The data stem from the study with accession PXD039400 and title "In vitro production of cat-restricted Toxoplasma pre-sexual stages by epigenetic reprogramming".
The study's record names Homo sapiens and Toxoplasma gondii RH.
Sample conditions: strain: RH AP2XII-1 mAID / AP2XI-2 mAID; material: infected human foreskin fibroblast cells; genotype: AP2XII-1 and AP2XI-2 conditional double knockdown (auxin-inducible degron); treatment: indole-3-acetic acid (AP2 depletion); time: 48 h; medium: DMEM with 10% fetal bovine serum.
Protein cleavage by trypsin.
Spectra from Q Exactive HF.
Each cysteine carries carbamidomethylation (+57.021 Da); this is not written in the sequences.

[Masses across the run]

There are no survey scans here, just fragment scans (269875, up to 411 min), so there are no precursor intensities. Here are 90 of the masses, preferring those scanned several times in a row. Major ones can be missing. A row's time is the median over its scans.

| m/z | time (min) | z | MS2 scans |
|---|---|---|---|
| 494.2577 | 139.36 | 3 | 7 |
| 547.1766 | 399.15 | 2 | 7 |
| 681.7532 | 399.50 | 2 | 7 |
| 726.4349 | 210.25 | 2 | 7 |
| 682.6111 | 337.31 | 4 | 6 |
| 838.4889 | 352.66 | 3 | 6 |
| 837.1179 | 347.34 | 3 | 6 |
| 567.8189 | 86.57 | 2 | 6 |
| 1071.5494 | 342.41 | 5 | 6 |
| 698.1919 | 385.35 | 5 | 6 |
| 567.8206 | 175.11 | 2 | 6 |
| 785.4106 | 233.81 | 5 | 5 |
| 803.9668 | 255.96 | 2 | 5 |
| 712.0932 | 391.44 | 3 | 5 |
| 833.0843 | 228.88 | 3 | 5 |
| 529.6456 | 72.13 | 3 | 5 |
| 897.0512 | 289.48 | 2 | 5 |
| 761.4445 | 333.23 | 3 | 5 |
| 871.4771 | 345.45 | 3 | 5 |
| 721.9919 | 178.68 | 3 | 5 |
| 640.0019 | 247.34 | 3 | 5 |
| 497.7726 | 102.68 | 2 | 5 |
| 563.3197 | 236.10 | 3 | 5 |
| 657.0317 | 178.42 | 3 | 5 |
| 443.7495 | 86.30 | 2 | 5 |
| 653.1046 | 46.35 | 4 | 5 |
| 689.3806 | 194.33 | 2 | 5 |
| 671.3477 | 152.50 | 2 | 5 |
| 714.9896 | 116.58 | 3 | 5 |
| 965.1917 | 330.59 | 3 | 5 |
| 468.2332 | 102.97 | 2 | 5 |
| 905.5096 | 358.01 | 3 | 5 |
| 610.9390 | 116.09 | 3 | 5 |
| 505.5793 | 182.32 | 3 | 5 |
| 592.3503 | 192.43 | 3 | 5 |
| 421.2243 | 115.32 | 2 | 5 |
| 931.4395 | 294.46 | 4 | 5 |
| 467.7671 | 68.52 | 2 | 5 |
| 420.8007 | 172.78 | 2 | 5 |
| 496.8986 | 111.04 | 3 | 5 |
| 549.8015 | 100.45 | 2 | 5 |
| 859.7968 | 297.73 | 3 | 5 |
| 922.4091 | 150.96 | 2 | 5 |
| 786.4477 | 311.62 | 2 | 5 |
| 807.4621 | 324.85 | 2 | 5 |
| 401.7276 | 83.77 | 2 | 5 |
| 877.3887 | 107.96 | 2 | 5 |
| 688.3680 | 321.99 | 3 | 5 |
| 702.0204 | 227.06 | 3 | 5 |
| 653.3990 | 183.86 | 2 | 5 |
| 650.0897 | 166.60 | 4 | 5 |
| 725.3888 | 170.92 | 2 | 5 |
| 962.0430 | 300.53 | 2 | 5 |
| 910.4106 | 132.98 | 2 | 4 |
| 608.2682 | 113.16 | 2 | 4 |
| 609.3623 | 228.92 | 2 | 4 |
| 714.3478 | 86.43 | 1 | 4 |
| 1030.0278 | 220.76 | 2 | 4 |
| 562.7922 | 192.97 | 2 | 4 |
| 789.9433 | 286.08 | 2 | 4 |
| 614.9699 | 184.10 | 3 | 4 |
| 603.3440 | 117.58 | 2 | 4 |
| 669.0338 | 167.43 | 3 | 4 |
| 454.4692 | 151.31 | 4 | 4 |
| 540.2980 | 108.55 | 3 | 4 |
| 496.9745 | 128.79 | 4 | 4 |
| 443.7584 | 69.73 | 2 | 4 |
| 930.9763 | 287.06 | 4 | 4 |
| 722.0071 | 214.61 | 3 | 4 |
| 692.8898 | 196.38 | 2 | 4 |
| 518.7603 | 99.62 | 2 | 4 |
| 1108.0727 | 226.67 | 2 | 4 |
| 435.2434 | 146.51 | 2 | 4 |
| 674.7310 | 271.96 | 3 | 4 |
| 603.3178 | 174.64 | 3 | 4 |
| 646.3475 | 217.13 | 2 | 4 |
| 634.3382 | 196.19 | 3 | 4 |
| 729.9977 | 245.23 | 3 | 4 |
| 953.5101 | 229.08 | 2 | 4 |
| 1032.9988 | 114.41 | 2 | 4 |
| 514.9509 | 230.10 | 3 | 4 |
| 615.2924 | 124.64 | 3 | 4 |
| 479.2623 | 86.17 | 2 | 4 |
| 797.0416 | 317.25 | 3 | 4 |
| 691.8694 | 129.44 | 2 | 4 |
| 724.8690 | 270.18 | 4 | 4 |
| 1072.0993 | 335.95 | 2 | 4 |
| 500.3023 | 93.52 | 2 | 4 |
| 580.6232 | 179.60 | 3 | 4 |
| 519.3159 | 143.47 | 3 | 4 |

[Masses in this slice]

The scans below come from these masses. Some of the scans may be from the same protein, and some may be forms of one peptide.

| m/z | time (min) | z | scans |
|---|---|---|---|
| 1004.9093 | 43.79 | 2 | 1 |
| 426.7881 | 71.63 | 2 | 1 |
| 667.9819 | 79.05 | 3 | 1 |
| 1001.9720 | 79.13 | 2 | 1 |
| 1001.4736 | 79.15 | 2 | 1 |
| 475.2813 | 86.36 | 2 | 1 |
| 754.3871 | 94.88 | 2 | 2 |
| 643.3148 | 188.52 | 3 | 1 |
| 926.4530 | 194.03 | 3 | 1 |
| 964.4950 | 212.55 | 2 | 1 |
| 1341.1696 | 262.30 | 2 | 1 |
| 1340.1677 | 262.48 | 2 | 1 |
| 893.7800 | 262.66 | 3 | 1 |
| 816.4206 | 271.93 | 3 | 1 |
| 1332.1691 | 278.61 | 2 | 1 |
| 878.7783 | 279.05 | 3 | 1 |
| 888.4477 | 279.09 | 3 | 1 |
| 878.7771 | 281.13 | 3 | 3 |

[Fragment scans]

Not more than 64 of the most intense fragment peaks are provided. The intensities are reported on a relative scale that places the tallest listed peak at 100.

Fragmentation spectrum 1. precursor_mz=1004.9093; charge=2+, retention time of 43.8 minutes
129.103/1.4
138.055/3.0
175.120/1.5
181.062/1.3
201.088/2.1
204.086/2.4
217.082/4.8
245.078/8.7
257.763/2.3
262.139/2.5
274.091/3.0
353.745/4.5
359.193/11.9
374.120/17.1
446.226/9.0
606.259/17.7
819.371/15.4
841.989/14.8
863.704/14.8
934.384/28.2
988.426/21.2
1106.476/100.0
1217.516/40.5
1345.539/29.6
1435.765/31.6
Assignments:
262.139	y2 +DK
359.193	y3 +P
446.226	y4 +S
606.259	y5 +C
819.371	y7 +NV
934.384	y8 +D
1106.476	y10 +TA
245.078	b2 +DE
374.120	b3 +E
129.103	y1-18
1217.516	y11-17
217.082	a2
201.088	EA internal
Top candidate: DEEASDQQTADNVCSPDK (confidence 99%)
From: SAG-related sequence protein SRS22I (TGRH88_031970, A0A7J6KAK3, Toxoplasma gondii)

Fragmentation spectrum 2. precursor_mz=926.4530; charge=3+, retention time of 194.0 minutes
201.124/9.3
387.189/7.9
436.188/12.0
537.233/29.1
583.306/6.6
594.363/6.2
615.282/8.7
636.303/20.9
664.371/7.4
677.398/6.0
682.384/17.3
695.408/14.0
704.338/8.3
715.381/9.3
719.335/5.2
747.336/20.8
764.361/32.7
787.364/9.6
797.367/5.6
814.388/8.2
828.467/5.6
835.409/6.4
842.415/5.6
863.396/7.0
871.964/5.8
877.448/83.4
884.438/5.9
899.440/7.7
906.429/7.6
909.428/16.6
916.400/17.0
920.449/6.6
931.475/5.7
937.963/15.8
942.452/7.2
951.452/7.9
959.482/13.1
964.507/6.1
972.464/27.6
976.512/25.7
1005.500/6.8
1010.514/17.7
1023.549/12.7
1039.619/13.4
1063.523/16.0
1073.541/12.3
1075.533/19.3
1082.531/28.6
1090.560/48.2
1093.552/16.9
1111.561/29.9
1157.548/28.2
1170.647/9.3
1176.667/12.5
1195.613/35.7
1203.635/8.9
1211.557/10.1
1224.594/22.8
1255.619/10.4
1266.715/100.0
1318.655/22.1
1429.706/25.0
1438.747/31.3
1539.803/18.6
Assignments:
436.188	y3 +CEK
537.233	y4 +T
636.303	y5 +V
764.361	y6 +Q
877.448	y7 +L
976.512	y8 +V
1090.560	y9 +N
1203.635	y10 +L
1318.655	y11 +D
1010.514	b10
1111.561	b11 +T
787.364	b15^2+
747.336	y6-17
959.482	y8-17
1073.541	y9-17
1429.706	y12-18
835.409	b8-17
1093.552	b11-18
1224.594	b12-18
920.449	prec-17^3+
201.124	LS internal
594.363	PKPLSA internal
Top candidate: EDTAPKPLSATMSEDLNVLQVTCEK picked at isotope +1 (confidence 90%)
From: SAG-related sequence SRS43 (TGRH88_042300, A0A7J6JYP4, Toxoplasma gondii)

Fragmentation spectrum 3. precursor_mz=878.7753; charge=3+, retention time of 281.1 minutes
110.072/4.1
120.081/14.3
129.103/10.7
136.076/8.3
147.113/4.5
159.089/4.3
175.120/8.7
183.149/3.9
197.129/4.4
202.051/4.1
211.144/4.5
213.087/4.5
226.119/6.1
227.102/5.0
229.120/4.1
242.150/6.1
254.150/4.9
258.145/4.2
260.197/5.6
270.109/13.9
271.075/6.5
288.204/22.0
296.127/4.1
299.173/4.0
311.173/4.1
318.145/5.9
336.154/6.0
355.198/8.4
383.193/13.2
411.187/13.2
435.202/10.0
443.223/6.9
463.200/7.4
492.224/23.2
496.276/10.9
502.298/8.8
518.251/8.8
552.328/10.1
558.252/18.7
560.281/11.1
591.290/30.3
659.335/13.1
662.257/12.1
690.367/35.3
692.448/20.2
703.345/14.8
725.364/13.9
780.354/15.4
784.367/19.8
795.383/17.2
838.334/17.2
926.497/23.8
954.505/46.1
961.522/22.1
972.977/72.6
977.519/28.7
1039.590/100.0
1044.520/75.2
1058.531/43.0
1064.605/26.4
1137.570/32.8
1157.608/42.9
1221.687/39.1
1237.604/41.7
Assignments:
147.113	y1 +K
435.202	y3 +CQ
492.224	y4 +G
591.290	y5 +V
690.367	y6 +V
961.522	y9 +ASI
972.977	y18^2+
336.154	b3 +AYT
129.103	y1-18
258.145	y2-17
318.145	b3-18
560.281	b5-17
411.187	PPTD internal
558.252	PPTDF internal
120.081	immonium F
136.076	immonium Y
Top candidate: AYTLQIPPTDFPEEAASIVVGCQK (confidence 90%)
From: SAG-related sequence SRS43 (TGRH88_042300, A0A7J6JYP4, Toxoplasma gondii)

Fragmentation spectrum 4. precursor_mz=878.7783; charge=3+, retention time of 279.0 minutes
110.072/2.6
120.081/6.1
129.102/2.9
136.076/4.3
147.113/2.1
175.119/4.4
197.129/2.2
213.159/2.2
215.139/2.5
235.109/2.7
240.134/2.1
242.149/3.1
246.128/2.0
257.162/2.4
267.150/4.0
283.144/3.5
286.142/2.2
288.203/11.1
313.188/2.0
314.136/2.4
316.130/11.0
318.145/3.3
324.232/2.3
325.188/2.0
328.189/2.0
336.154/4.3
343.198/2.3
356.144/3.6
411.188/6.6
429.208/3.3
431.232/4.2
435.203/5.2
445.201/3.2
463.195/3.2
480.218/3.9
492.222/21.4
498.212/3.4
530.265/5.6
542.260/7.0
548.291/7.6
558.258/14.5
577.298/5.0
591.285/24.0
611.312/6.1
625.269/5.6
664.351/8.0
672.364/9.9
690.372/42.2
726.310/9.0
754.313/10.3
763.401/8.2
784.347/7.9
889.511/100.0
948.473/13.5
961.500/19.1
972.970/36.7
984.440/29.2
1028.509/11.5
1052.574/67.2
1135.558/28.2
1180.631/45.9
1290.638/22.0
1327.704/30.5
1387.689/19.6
Same precursor as scan 3, but 2 min earlier. Shared peaks include that scan's b3, y1, y3, y4, y5, y9 and y18^2+.
Assignments:
147.113	y1 +K
435.203	y3 +CQ
492.222	y4 +G
591.285	y5 +V
961.500	y9
1290.638	y12 +EEA
1387.689	y13 +P
972.970	y18^2+
235.109	b2 +AY
336.154	b3 +T
577.298	b5 +LQ
690.372	b6 +I
129.102	y1-18
257.162	y2-18
318.145	b3-18
431.232	b4-18
672.364	b6-18
314.136	PTD internal
325.188	TLQ-18 internal
343.198	TLQ internal
356.144	PEE internal
411.188	PPTD internal
558.258	PPTDF internal
120.081	immonium F
136.076	immonium Y
Top candidate: AYTLQIPPTDFPEEAASIVVGCQK (confidence 90%)
From: SAG-related sequence SRS43 (TGRH88_042300, A0A7J6JYP4, Toxoplasma gondii)

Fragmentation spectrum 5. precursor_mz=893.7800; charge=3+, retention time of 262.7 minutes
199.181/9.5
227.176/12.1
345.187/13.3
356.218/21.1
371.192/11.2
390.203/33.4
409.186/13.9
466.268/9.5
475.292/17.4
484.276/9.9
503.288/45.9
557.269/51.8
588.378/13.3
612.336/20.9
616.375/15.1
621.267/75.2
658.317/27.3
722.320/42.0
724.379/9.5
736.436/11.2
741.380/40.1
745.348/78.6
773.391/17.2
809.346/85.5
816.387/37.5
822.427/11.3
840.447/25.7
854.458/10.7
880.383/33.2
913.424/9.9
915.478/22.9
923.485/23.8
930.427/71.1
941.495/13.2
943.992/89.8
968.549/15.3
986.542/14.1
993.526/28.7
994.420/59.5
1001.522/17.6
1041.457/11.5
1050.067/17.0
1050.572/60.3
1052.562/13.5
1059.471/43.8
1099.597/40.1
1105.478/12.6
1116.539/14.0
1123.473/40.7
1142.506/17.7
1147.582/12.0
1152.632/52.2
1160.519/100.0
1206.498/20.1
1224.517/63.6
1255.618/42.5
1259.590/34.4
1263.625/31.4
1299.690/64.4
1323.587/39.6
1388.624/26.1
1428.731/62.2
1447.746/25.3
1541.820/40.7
Assignments:
409.186	y3 +SM(+15.99)R
621.267	y5 +PD
722.320	y6 +T
809.346	y7 +S
880.383	y8 +A
994.420	y9 +N
1123.473	y10 +E
1224.517	y11 +T
1323.587	y12 +V
227.176	b2 +IL
356.218	b3 +E
503.288	b4 +F
616.375	b5 +L
345.187	y3-64
557.269	y5-64
658.317	y6-64
745.348	y7-64
816.387	y8-64
930.427	y9-64
1059.471	y10-64
1160.519	y11-64
1206.498	y11-18
1259.590	y12-64
1388.624	y13-64
968.549	b9-18
199.181	a2
475.292	a4
588.378	a5
371.192	LQE internal
390.203	LEF internal
484.276	PTATL internal
612.336	PTATLQ internal
Top candidate: ILEFLPTATLQEVTENASTPDSM(+15.99)R (confidence 99%)
From: SAG-related sequence protein SRS22I (TGRH88_031970, A0A7J6KAK3, Toxoplasma gondii)
Probably co-isolated: DKLEFTSLDLFLSTR/2 at m/z 892.98, with y6 736.436, y10 1152.632, y11 1299.690, y12 1428.731, y13 1541.820

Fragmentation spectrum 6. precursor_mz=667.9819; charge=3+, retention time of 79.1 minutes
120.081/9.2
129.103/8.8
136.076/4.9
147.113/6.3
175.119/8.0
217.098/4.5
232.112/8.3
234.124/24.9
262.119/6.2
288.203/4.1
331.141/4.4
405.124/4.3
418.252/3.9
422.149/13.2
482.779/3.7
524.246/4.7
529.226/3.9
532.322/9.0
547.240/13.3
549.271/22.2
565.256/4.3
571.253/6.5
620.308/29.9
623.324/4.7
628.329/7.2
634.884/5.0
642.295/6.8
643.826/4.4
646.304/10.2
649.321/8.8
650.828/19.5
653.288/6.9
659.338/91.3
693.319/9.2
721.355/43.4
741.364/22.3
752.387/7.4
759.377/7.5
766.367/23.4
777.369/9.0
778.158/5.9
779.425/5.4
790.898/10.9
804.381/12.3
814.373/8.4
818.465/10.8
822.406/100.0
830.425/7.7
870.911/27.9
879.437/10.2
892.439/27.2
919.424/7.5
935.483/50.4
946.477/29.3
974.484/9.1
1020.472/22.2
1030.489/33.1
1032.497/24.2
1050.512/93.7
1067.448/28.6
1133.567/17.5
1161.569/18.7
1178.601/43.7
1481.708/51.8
Assignments:
147.113	y1 +K
549.271	y4 +CEL
620.308	y5 +A
721.355	y6 +T
822.406	y7 +T
935.483	y8 +I
1050.512	y9 +D
1178.601	y10 +K
1481.708	y13 +STD
741.364	y13^2+
790.898	y14^2+ +V
870.911	y15^2+ +C
262.119	b2 +NF
422.149	b3 +C
1067.448	b9
129.103	y1-18
1032.497	y9-18
405.124	b3-17
234.124	a2
120.081	immonium F
Top candidate: NFCVSTDKDITTACELK (confidence 99%)
From: SAG-related sequence SRS43 (TGRH88_042300, A0A7J6JYP4, Toxoplasma gondii)

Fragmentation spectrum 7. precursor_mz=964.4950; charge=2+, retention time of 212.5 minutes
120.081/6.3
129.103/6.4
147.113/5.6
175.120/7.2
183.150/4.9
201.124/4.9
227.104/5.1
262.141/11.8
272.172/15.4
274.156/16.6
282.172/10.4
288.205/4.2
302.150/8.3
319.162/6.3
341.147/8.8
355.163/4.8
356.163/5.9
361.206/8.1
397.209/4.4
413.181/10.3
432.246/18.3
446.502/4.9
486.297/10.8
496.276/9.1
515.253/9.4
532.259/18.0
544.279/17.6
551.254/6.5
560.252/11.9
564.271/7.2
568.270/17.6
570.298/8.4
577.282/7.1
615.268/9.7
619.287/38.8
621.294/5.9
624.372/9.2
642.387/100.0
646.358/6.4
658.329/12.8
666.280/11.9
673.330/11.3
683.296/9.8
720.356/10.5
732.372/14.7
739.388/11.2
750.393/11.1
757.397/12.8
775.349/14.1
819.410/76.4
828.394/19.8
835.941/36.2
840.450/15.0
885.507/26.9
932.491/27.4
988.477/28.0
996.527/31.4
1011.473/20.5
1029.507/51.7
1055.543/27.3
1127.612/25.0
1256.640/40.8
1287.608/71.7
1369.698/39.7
Assignments: nothing assigned
Top candidate: no confident match

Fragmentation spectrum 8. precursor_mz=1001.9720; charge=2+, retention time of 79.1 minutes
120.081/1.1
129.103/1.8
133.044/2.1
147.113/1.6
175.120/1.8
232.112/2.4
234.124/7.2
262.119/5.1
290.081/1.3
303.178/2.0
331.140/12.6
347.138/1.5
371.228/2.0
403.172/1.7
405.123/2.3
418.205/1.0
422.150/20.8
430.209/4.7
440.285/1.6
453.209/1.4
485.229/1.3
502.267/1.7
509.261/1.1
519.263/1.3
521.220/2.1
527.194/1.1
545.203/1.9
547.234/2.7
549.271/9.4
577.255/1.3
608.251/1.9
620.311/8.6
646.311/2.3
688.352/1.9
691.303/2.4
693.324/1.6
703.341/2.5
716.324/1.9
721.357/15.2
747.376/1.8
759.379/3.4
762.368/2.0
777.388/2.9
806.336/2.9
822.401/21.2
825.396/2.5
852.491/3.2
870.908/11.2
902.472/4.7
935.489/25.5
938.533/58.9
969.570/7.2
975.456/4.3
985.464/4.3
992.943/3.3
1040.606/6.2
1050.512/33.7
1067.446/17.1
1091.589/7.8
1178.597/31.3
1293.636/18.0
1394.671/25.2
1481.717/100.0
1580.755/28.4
Assignments:
147.113	y1 +K
549.271	y4 +CEL
620.311	y5 +A
721.357	y6 +T
822.401	y7 +T
935.489	y8 +I
1050.512	y9 +D
1178.597	y10 +K
1293.636	y11 +D
1394.671	y12 +T
1481.717	y13 +S
870.908	y15^2+ +CV
262.119	b2 +NF
422.150	b3 +C
521.220	b4 +V
608.251	b5 +S
1067.446	b9
129.103	y1-18
371.228	y3-18
703.341	y6-18
405.123	b3-17
234.124	a2
992.943	prec-17^2+
290.081	CE internal
347.138	CVS internal
120.081	immonium F
133.044	immonium C(cam)
Top candidate: NFCVSTDKDITTACELK picked at isotope +1 (confidence 99%)
From: SAG-related sequence SRS43 (TGRH88_042300, A0A7J6JYP4, Toxoplasma gondii)

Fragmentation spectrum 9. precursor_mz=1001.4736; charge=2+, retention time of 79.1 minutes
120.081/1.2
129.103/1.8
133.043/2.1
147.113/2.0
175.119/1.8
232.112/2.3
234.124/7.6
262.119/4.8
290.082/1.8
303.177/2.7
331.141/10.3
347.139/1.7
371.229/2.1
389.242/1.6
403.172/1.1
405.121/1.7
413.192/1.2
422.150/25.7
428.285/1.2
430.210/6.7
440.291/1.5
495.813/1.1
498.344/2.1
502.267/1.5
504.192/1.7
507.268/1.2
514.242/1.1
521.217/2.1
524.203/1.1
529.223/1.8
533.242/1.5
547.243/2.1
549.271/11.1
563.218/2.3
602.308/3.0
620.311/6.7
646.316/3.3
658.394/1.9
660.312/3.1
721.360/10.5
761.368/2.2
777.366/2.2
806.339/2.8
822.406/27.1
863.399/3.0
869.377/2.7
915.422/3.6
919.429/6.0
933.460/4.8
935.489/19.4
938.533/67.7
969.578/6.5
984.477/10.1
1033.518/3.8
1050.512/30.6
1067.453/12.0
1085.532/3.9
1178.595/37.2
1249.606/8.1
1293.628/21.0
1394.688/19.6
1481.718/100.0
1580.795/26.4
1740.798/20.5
The same neutral mass as scan 6, at another charge and at about the same time. Shared peaks include scan 6's y4, y5, y6, y7, y8, y9, y10 and y13.
Assignments:
147.113	y1 +K
389.242	y3 +EL
549.271	y4 +C
620.311	y5 +A
721.360	y6 +T
822.406	y7 +T
935.489	y8 +I
1050.512	y9 +D
1178.595	y10 +K
1293.628	y11 +D
1394.688	y12 +T
1481.718	y13 +S
1580.795	y14 +V
1740.798	y15 +C
262.119	b2 +NF
422.150	b3 +C
521.217	b4 +V
1067.453	b9
129.103	y1-18
371.229	y3-18
602.308	y5-18
405.121	b3-17
504.192	b4-17
234.124	a2
290.082	CE internal
347.139	CVS internal
120.081	immonium F
133.043	immonium C(cam)
Top candidate: NFCVSTDKDITTACELK (confidence 99%)
From: SAG-related sequence SRS43 (TGRH88_042300, A0A7J6JYP4, Toxoplasma gondii)

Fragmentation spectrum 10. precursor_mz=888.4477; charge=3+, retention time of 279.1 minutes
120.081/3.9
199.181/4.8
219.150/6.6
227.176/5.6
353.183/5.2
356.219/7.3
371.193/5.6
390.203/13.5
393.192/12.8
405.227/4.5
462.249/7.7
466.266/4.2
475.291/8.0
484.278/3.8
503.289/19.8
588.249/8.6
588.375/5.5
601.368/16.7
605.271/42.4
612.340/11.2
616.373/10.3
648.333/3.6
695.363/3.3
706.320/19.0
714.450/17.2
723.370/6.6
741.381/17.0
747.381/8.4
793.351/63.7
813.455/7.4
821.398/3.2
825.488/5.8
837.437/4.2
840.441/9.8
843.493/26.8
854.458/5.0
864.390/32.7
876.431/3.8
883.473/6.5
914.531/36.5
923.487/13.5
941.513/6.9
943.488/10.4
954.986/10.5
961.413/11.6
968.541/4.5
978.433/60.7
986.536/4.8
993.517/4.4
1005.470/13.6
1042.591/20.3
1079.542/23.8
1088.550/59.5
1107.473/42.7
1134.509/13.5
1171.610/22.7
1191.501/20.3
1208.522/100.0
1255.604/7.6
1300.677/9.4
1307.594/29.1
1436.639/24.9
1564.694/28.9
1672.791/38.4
Relative to scan 5, this peptide measures about 16.00 Da lighter. The peaks in common include that scan's b2, b3, b4 and b5. Moved by the same mass: that scan's y3 to 393.192, y5 to 605.271, y6 to 706.320, y7 to 793.351, y8 to 864.390.
Assignments:
393.192	y3 +SMR
605.271	y5 +PD
706.320	y6 +T
793.351	y7 +S
864.390	y8 +A
978.433	y9 +N
1107.473	y10 +E
1208.522	y11 +T
1307.594	y12 +V
1436.639	y13 +E
1564.694	y14 +Q
227.176	b2 +IL
356.219	b3 +E
503.289	b4 +F
616.373	b5 +L
588.249	y5-17
961.413	y9-17
1191.501	y11-17
968.541	b9-18
199.181	a2
475.291	a4
588.375	a5
353.183	LQE-18 internal
371.193	LQE internal
390.203	LEF internal
484.278	PTATL internal
612.340	PTATLQ internal
120.081	immonium F
Top candidate: ILEFLPTATLQEVTENASTPDSMR (confidence 99%)
From: SAG-related sequence protein SRS22I (TGRH88_031970, A0A7J6KAK3, Toxoplasma gondii)

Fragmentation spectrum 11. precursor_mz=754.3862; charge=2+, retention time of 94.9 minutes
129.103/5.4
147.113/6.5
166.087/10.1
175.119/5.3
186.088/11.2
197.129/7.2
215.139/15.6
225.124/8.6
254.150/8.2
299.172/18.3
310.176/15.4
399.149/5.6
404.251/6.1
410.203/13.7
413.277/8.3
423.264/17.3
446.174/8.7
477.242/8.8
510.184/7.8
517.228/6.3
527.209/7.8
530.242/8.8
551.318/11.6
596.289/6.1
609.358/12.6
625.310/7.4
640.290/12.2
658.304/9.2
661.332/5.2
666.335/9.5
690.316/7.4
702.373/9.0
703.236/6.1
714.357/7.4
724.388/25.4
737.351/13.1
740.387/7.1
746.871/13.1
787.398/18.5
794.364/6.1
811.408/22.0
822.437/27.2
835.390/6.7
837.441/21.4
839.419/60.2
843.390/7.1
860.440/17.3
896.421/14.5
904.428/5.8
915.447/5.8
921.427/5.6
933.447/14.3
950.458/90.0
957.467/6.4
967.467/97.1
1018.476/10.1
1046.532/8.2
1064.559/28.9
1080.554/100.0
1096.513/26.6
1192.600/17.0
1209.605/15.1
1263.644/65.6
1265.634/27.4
Assignments:
147.113	y1 +K
310.176	y2 +Y
423.264	y3 +L
609.358	y5 +SV
724.388	y6 +D
839.419	y7 +D
967.467	y8 +Q
1080.554	y9 +L
1265.634	y11 +GQ
129.103	y1-18
950.458	y8-17
596.289	y10-17^2+
225.124	b2-18
410.203	b4-18
215.139	a2
186.088	GQ internal
299.172	LGQ internal
Top candidate: ELGQLQDDSVLYK (confidence 99%)
From: Prefoldin subunit, putative (BN1205_003410, B9PQV8, Toxoplasma gondii)

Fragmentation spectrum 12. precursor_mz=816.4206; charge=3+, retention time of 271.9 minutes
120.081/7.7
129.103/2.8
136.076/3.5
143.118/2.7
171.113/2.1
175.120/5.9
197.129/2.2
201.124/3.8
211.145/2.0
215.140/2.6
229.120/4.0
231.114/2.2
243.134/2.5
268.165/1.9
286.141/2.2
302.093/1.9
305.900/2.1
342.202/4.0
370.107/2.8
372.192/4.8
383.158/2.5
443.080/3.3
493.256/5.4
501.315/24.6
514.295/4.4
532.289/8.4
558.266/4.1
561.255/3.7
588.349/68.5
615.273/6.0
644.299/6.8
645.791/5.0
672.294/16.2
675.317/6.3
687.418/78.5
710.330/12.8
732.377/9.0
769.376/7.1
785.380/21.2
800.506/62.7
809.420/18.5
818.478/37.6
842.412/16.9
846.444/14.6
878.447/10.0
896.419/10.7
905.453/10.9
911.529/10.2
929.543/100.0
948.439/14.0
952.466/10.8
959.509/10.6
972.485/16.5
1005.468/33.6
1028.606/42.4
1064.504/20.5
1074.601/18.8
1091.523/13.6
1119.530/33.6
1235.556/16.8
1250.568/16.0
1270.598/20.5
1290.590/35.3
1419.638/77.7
Assignments:
175.120	y1 +R
501.315	y5
588.349	y6 +S
687.418	y7 +V
800.506	y8 +L
929.543	y9 +E
1028.606	y10 +V
171.113	b2 +AV
672.294	b6
785.380	b7 +L
842.412	b8 +G
1005.468	b9 +Y
1290.590	b12 +LDG
1419.638	b13 +E
710.330	b13^2+
911.529	y9-18
143.118	a2
644.299	a6
201.124	LD-28 internal
215.140	EL-28 internal
229.120	LD internal
243.134	EL internal
286.141	LDG internal
342.202	VEL internal
120.081	immonium F
136.076	immonium Y
Top candidate: AVCGFHLGYLDGEVELVSGVVAR (confidence 99%)
From: Synaptic vesicle membrane protein VAT-1 homolog (VAT1, Q99536, Homo sapiens)

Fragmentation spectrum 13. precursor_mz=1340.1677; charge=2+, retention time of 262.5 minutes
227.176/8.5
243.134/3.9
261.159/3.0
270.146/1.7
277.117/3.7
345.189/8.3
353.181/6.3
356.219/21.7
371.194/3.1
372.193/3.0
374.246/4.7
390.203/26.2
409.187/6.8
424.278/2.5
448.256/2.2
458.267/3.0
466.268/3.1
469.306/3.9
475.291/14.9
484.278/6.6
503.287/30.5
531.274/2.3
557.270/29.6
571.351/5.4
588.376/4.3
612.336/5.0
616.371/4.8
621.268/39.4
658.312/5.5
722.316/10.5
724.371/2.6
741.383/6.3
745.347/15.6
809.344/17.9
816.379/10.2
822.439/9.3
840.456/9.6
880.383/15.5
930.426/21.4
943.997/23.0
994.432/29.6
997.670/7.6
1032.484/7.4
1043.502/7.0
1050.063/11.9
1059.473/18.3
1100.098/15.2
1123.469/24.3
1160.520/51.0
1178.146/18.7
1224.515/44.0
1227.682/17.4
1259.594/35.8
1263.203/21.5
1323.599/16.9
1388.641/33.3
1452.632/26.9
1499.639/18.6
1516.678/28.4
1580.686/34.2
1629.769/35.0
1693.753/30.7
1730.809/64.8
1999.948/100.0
The same neutral mass as scan 5, at another charge and at about the same time. The peaks in common include that scan's y5, y6, y7, y8, y9, y10, y11 and y12.
Assignments:
409.187	y3 +SM(+15.99)R
621.268	y5 +PD
722.316	y6 +T
809.344	y7 +S
880.383	y8 +A
994.432	y9 +N
1123.469	y10 +E
1224.515	y11 +T
1323.599	y12 +V
1452.632	y13 +E
1580.686	y14 +Q
1032.484	y19^2+
227.176	b2 +IL
356.219	b3 +E
503.287	b4 +F
616.371	b5 +L
345.189	y3-64
557.270	y5-64
658.312	y6-64
745.347	y7-64
930.426	y9-64
1059.473	y10-64
1160.520	y11-64
1259.594	y12-64
1629.769	y15-64
1999.948	y19-64
475.291	a4
588.376	a5
270.146	PTA internal
353.181	LQE-18 internal
371.194	LQE internal
372.193	LEF-18 internal
390.203	LEF internal
484.278	PTATL internal
612.336	PTATLQ internal
Top candidate: ILEFLPTATLQEVTENASTPDSM(+15.99)R (confidence 99%)
From: SAG-related sequence protein SRS22I (TGRH88_031970, A0A7J6KAK3, Toxoplasma gondii)

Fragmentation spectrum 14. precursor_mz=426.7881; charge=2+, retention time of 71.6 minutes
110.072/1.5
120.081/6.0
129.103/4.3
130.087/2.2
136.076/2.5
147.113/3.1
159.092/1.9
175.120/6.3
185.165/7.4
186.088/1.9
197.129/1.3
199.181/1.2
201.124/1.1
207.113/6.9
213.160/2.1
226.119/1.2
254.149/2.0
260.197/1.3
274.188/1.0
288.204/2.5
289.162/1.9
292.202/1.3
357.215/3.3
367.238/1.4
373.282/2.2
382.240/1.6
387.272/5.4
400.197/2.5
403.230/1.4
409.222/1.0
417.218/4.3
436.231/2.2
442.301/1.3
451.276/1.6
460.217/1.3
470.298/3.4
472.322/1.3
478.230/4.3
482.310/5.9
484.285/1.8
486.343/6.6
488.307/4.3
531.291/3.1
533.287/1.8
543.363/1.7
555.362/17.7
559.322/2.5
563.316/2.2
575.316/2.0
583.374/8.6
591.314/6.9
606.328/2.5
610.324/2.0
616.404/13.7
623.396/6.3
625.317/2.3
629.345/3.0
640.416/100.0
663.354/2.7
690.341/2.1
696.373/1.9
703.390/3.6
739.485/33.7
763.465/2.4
Assignments:
175.120	y1 +R
274.188	y2 +V
387.272	y3 +L
486.343	y4 +V
292.202	y5^2+ +P
640.416	y6 +G
739.485	y7 +V
213.160	b2 +IV
367.238	b4 +GP
185.165	a2
197.129	PV internal
254.149	VGP internal
Top candidate: IVGPVLVR (confidence 99%)
From: Prefoldin subunit, putative (BN1205_003410, B9PQV8, Toxoplasma gondii)

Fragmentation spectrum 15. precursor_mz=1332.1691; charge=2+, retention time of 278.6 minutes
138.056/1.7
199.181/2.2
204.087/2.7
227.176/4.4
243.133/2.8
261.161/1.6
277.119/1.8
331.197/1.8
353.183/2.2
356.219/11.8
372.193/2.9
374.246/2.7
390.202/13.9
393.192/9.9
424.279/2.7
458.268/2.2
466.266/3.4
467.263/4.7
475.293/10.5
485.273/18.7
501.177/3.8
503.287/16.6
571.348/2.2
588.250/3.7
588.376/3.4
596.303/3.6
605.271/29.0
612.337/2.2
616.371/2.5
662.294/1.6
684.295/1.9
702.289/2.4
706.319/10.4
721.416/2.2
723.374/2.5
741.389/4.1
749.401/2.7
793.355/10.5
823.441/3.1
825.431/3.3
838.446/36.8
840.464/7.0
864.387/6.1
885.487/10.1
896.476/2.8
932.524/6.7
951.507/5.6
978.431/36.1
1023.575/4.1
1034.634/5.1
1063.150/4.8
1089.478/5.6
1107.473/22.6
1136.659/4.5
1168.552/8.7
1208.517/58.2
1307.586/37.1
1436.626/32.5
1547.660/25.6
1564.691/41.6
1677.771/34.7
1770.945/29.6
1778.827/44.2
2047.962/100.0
The same neutral mass as scan 10, at another charge and at about the same time. Shared peaks include that scan's y7, y8, y9, y10, y11, y12, y13 and y14.
Assignments:
393.192	y3 +SMR
605.271	y5 +PD
706.319	y6 +T
793.355	y7 +S
864.387	y8 +A
978.431	y9 +N
1107.473	y10 +E
1208.517	y11 +T
1307.586	y12 +V
1436.626	y13 +E
1564.691	y14 +Q
1677.771	y15 +L
1778.827	y16 +T
2047.962	y19 +PTA
227.176	b2 +IL
356.219	b3 +E
503.287	b4 +F
616.371	b5 +L
588.250	y5-17
1547.660	y14-17
485.273	b4-18
199.181	a2
475.293	a4
588.376	a5
243.133	LE internal
261.161	FL internal
277.119	EF internal
372.193	LEF-18 internal
390.202	LEF internal
612.337	PTATLQ internal
Top candidate: ILEFLPTATLQEVTENASTPDSMR (confidence 99%)
From: SAG-related sequence protein SRS22I (TGRH88_031970, A0A7J6KAK3, Toxoplasma gondii)

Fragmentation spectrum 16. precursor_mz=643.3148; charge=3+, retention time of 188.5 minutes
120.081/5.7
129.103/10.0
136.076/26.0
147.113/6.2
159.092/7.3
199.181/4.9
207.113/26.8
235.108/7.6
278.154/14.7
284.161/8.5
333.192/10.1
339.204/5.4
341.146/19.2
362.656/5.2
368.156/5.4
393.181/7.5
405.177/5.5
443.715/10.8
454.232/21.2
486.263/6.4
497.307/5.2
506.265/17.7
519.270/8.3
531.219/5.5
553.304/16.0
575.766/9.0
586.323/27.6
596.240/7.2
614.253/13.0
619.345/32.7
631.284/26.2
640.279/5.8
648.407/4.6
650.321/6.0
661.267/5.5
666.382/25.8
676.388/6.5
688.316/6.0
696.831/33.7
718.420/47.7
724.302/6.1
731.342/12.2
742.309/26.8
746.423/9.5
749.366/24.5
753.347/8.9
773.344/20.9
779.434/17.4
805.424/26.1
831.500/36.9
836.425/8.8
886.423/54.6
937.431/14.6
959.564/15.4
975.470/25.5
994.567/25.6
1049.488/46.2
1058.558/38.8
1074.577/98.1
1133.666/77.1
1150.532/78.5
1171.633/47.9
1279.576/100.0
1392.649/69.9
Assignments:
147.113	y1 +K
333.192	y2 +W
519.270	y3 +W
749.366	y5 +ET
886.423	y6 +H
443.715	y6^2+
1049.488	y7 +Y
1150.532	y8 +T
575.766	y8^2+
1279.576	y9 +E
1392.649	y10 +I
696.831	y10^2+
235.108	b2 +AY
129.103	y1-18
731.342	y5-18
631.284	y9-18^2+
688.316	y10-17^2+
405.177	b4-18
207.113	a2
368.156	HET internal
531.219	ETYH internal
136.076	immonium Y
159.092	immonium W
Top candidate: AYTSIIETYHETWWK (confidence 99%)
From: SAG-related sequence SRS43 (TGRH88_042300, A0A7J6JYP4, Toxoplasma gondii)
Probably co-isolated: IPDQLVILDMK/2 at m/z 642.87, with y2 278.154, y3 393.181, b4 454.232, y4 506.265, y5 619.345, b6 666.382, y6 718.420, y7 831.500, y8 959.564, y10 1171.633

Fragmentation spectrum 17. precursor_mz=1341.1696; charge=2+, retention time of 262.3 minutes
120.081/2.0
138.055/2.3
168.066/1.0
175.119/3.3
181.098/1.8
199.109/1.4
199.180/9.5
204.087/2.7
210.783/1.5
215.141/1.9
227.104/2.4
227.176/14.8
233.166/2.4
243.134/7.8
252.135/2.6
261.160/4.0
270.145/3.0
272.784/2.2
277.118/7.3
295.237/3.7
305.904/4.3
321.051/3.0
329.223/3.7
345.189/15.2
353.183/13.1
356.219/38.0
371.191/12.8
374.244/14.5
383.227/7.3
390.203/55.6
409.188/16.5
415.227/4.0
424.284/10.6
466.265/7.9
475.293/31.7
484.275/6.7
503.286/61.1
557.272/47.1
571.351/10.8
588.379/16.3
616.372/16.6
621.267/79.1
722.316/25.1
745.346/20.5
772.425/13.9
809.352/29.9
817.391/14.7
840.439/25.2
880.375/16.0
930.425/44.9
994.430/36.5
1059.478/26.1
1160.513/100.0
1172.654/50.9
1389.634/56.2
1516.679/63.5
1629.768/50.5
Assignments:
175.119	y1 +R
409.188	y3 +SM(+15.99)
621.267	y5 +PD
722.316	y6 +T
809.352	y7 +S
994.430	y9 +NA
227.176	b2 +IL
356.219	b3 +E
503.286	b4 +F
616.372	b5 +L
345.189	y3-64
557.272	y5-64
745.346	y7-64
930.425	y9-64
1059.478	y10-64
1160.513	y11-64
1629.768	y15-64
199.180	a2
475.293	a4
588.379	a5
252.135	PTA-18 internal
270.145	PTA internal
353.183	LQE-18 internal
371.191	LQE internal
383.227	LPTA internal
390.203	LEF internal
484.275	PTATL internal
120.081	immonium F
Top candidate: ILEFLPTATLQEVTENASTPDSM(+15.99)R picked at isotope +2 (confidence 90%)
From: SAG-related sequence protein SRS22I (TGRH88_031970, A0A7J6KAK3, Toxoplasma gondii)

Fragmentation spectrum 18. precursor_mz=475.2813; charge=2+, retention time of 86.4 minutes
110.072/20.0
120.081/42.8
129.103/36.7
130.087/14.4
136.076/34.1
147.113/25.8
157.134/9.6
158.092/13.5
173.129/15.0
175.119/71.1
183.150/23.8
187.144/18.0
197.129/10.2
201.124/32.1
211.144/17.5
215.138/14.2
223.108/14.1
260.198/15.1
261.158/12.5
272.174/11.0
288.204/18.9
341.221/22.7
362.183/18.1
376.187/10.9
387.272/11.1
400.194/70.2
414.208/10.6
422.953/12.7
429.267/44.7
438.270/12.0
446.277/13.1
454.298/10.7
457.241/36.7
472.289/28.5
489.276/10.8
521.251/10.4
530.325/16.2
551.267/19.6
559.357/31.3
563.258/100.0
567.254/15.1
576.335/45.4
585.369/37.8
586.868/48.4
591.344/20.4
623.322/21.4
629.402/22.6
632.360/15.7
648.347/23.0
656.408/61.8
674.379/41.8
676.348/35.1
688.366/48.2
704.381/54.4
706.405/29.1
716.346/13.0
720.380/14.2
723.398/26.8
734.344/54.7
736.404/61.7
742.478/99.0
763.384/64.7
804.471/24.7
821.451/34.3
Assignments:
147.113	y1 +K
260.198	y2 +L
446.277	y3 +W
674.379	y5 +VE
821.451	y6 +F
129.103	y1-18
130.087	y1-17
120.081	immonium F
Top candidate: KFVEWLK (confidence 80%)
From: eIF5-mimic protein 2 (BZW1, Q7L1Q6, Homo sapiens), if the peptide is right

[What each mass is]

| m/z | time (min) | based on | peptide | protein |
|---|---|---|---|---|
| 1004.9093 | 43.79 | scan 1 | DEEASDQQTADNVCSPDK | SAG-related sequence protein SRS22I (A0A7J6KAK3) |
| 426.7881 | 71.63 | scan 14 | IVGPVLVR | Prefoldin subunit, putative (B9PQV8) |
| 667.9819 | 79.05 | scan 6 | NFCVSTDKDITTACELK | SAG-related sequence SRS43 (A0A7J6JYP4) |
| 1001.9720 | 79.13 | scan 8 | NFCVSTDKDITTACELK picked at isotope +1 | SAG-related sequence SRS43 (A0A7J6JYP4) |
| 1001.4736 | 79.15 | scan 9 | NFCVSTDKDITTACELK | SAG-related sequence SRS43 (A0A7J6JYP4) |
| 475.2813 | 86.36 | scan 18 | KFVEWLK (uncertain) | BZW1, if the peptide is right |
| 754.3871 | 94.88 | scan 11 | ELGQLQDDSVLYK | Prefoldin subunit, putative (B9PQV8) |
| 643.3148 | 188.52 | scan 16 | AYTSIIETYHETWWK | SAG-related sequence SRS43 (A0A7J6JYP4) |
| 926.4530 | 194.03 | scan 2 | EDTAPKPLSATMSEDLNVLQVTCEK picked at isotope +1 | SAG-related sequence SRS43 (A0A7J6JYP4) |
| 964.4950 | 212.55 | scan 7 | unknown | - |
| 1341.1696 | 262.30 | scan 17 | ILEFLPTATLQEVTENASTPDSM(+15.99)R picked at isotope +2 | SAG-related sequence protein SRS22I (A0A7J6KAK3) |
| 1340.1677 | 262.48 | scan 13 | ILEFLPTATLQEVTENASTPDSM(+15.99)R | SAG-related sequence protein SRS22I (A0A7J6KAK3) |
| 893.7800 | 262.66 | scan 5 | ILEFLPTATLQEVTENASTPDSM(+15.99)R | SAG-related sequence protein SRS22I (A0A7J6KAK3) |
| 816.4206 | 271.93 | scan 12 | AVCGFHLGYLDGEVELVSGVVAR | VAT1 |
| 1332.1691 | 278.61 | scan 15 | ILEFLPTATLQEVTENASTPDSMR | SAG-related sequence protein SRS22I (A0A7J6KAK3) |
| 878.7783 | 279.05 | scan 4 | AYTLQIPPTDFPEEAASIVVGCQK | SAG-related sequence SRS43 (A0A7J6JYP4) |
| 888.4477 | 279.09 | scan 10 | ILEFLPTATLQEVTENASTPDSMR | SAG-related sequence protein SRS22I (A0A7J6KAK3) |
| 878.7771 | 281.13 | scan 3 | AYTLQIPPTDFPEEAASIVVGCQK | SAG-related sequence SRS43 (A0A7J6JYP4) |

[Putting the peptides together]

- Scans 1, 5, 10, 13, 15 and 17: 2 peptides of SAG-related sequence protein SRS22I (TGRH88_031970, A0A7J6KAK3, Toxoplasma gondii). These scans cover residues 24-41 and 85-108 of its 177 residues.
- Scans 2, 3, 4, 6, 8, 9 and 16: 4 peptides of SAG-related sequence SRS43 (TGRH88_042300, A0A7J6JYP4, Toxoplasma gondii). These scans cover residues 85-109, 263-294 and 301-324 of its 385 residues.
- Scans 11 and 14: 2 peptides of Prefoldin subunit, putative (BN1205_003410, B9PQV8, Toxoplasma gondii). These scans cover residues 43-63 of its 123 residues.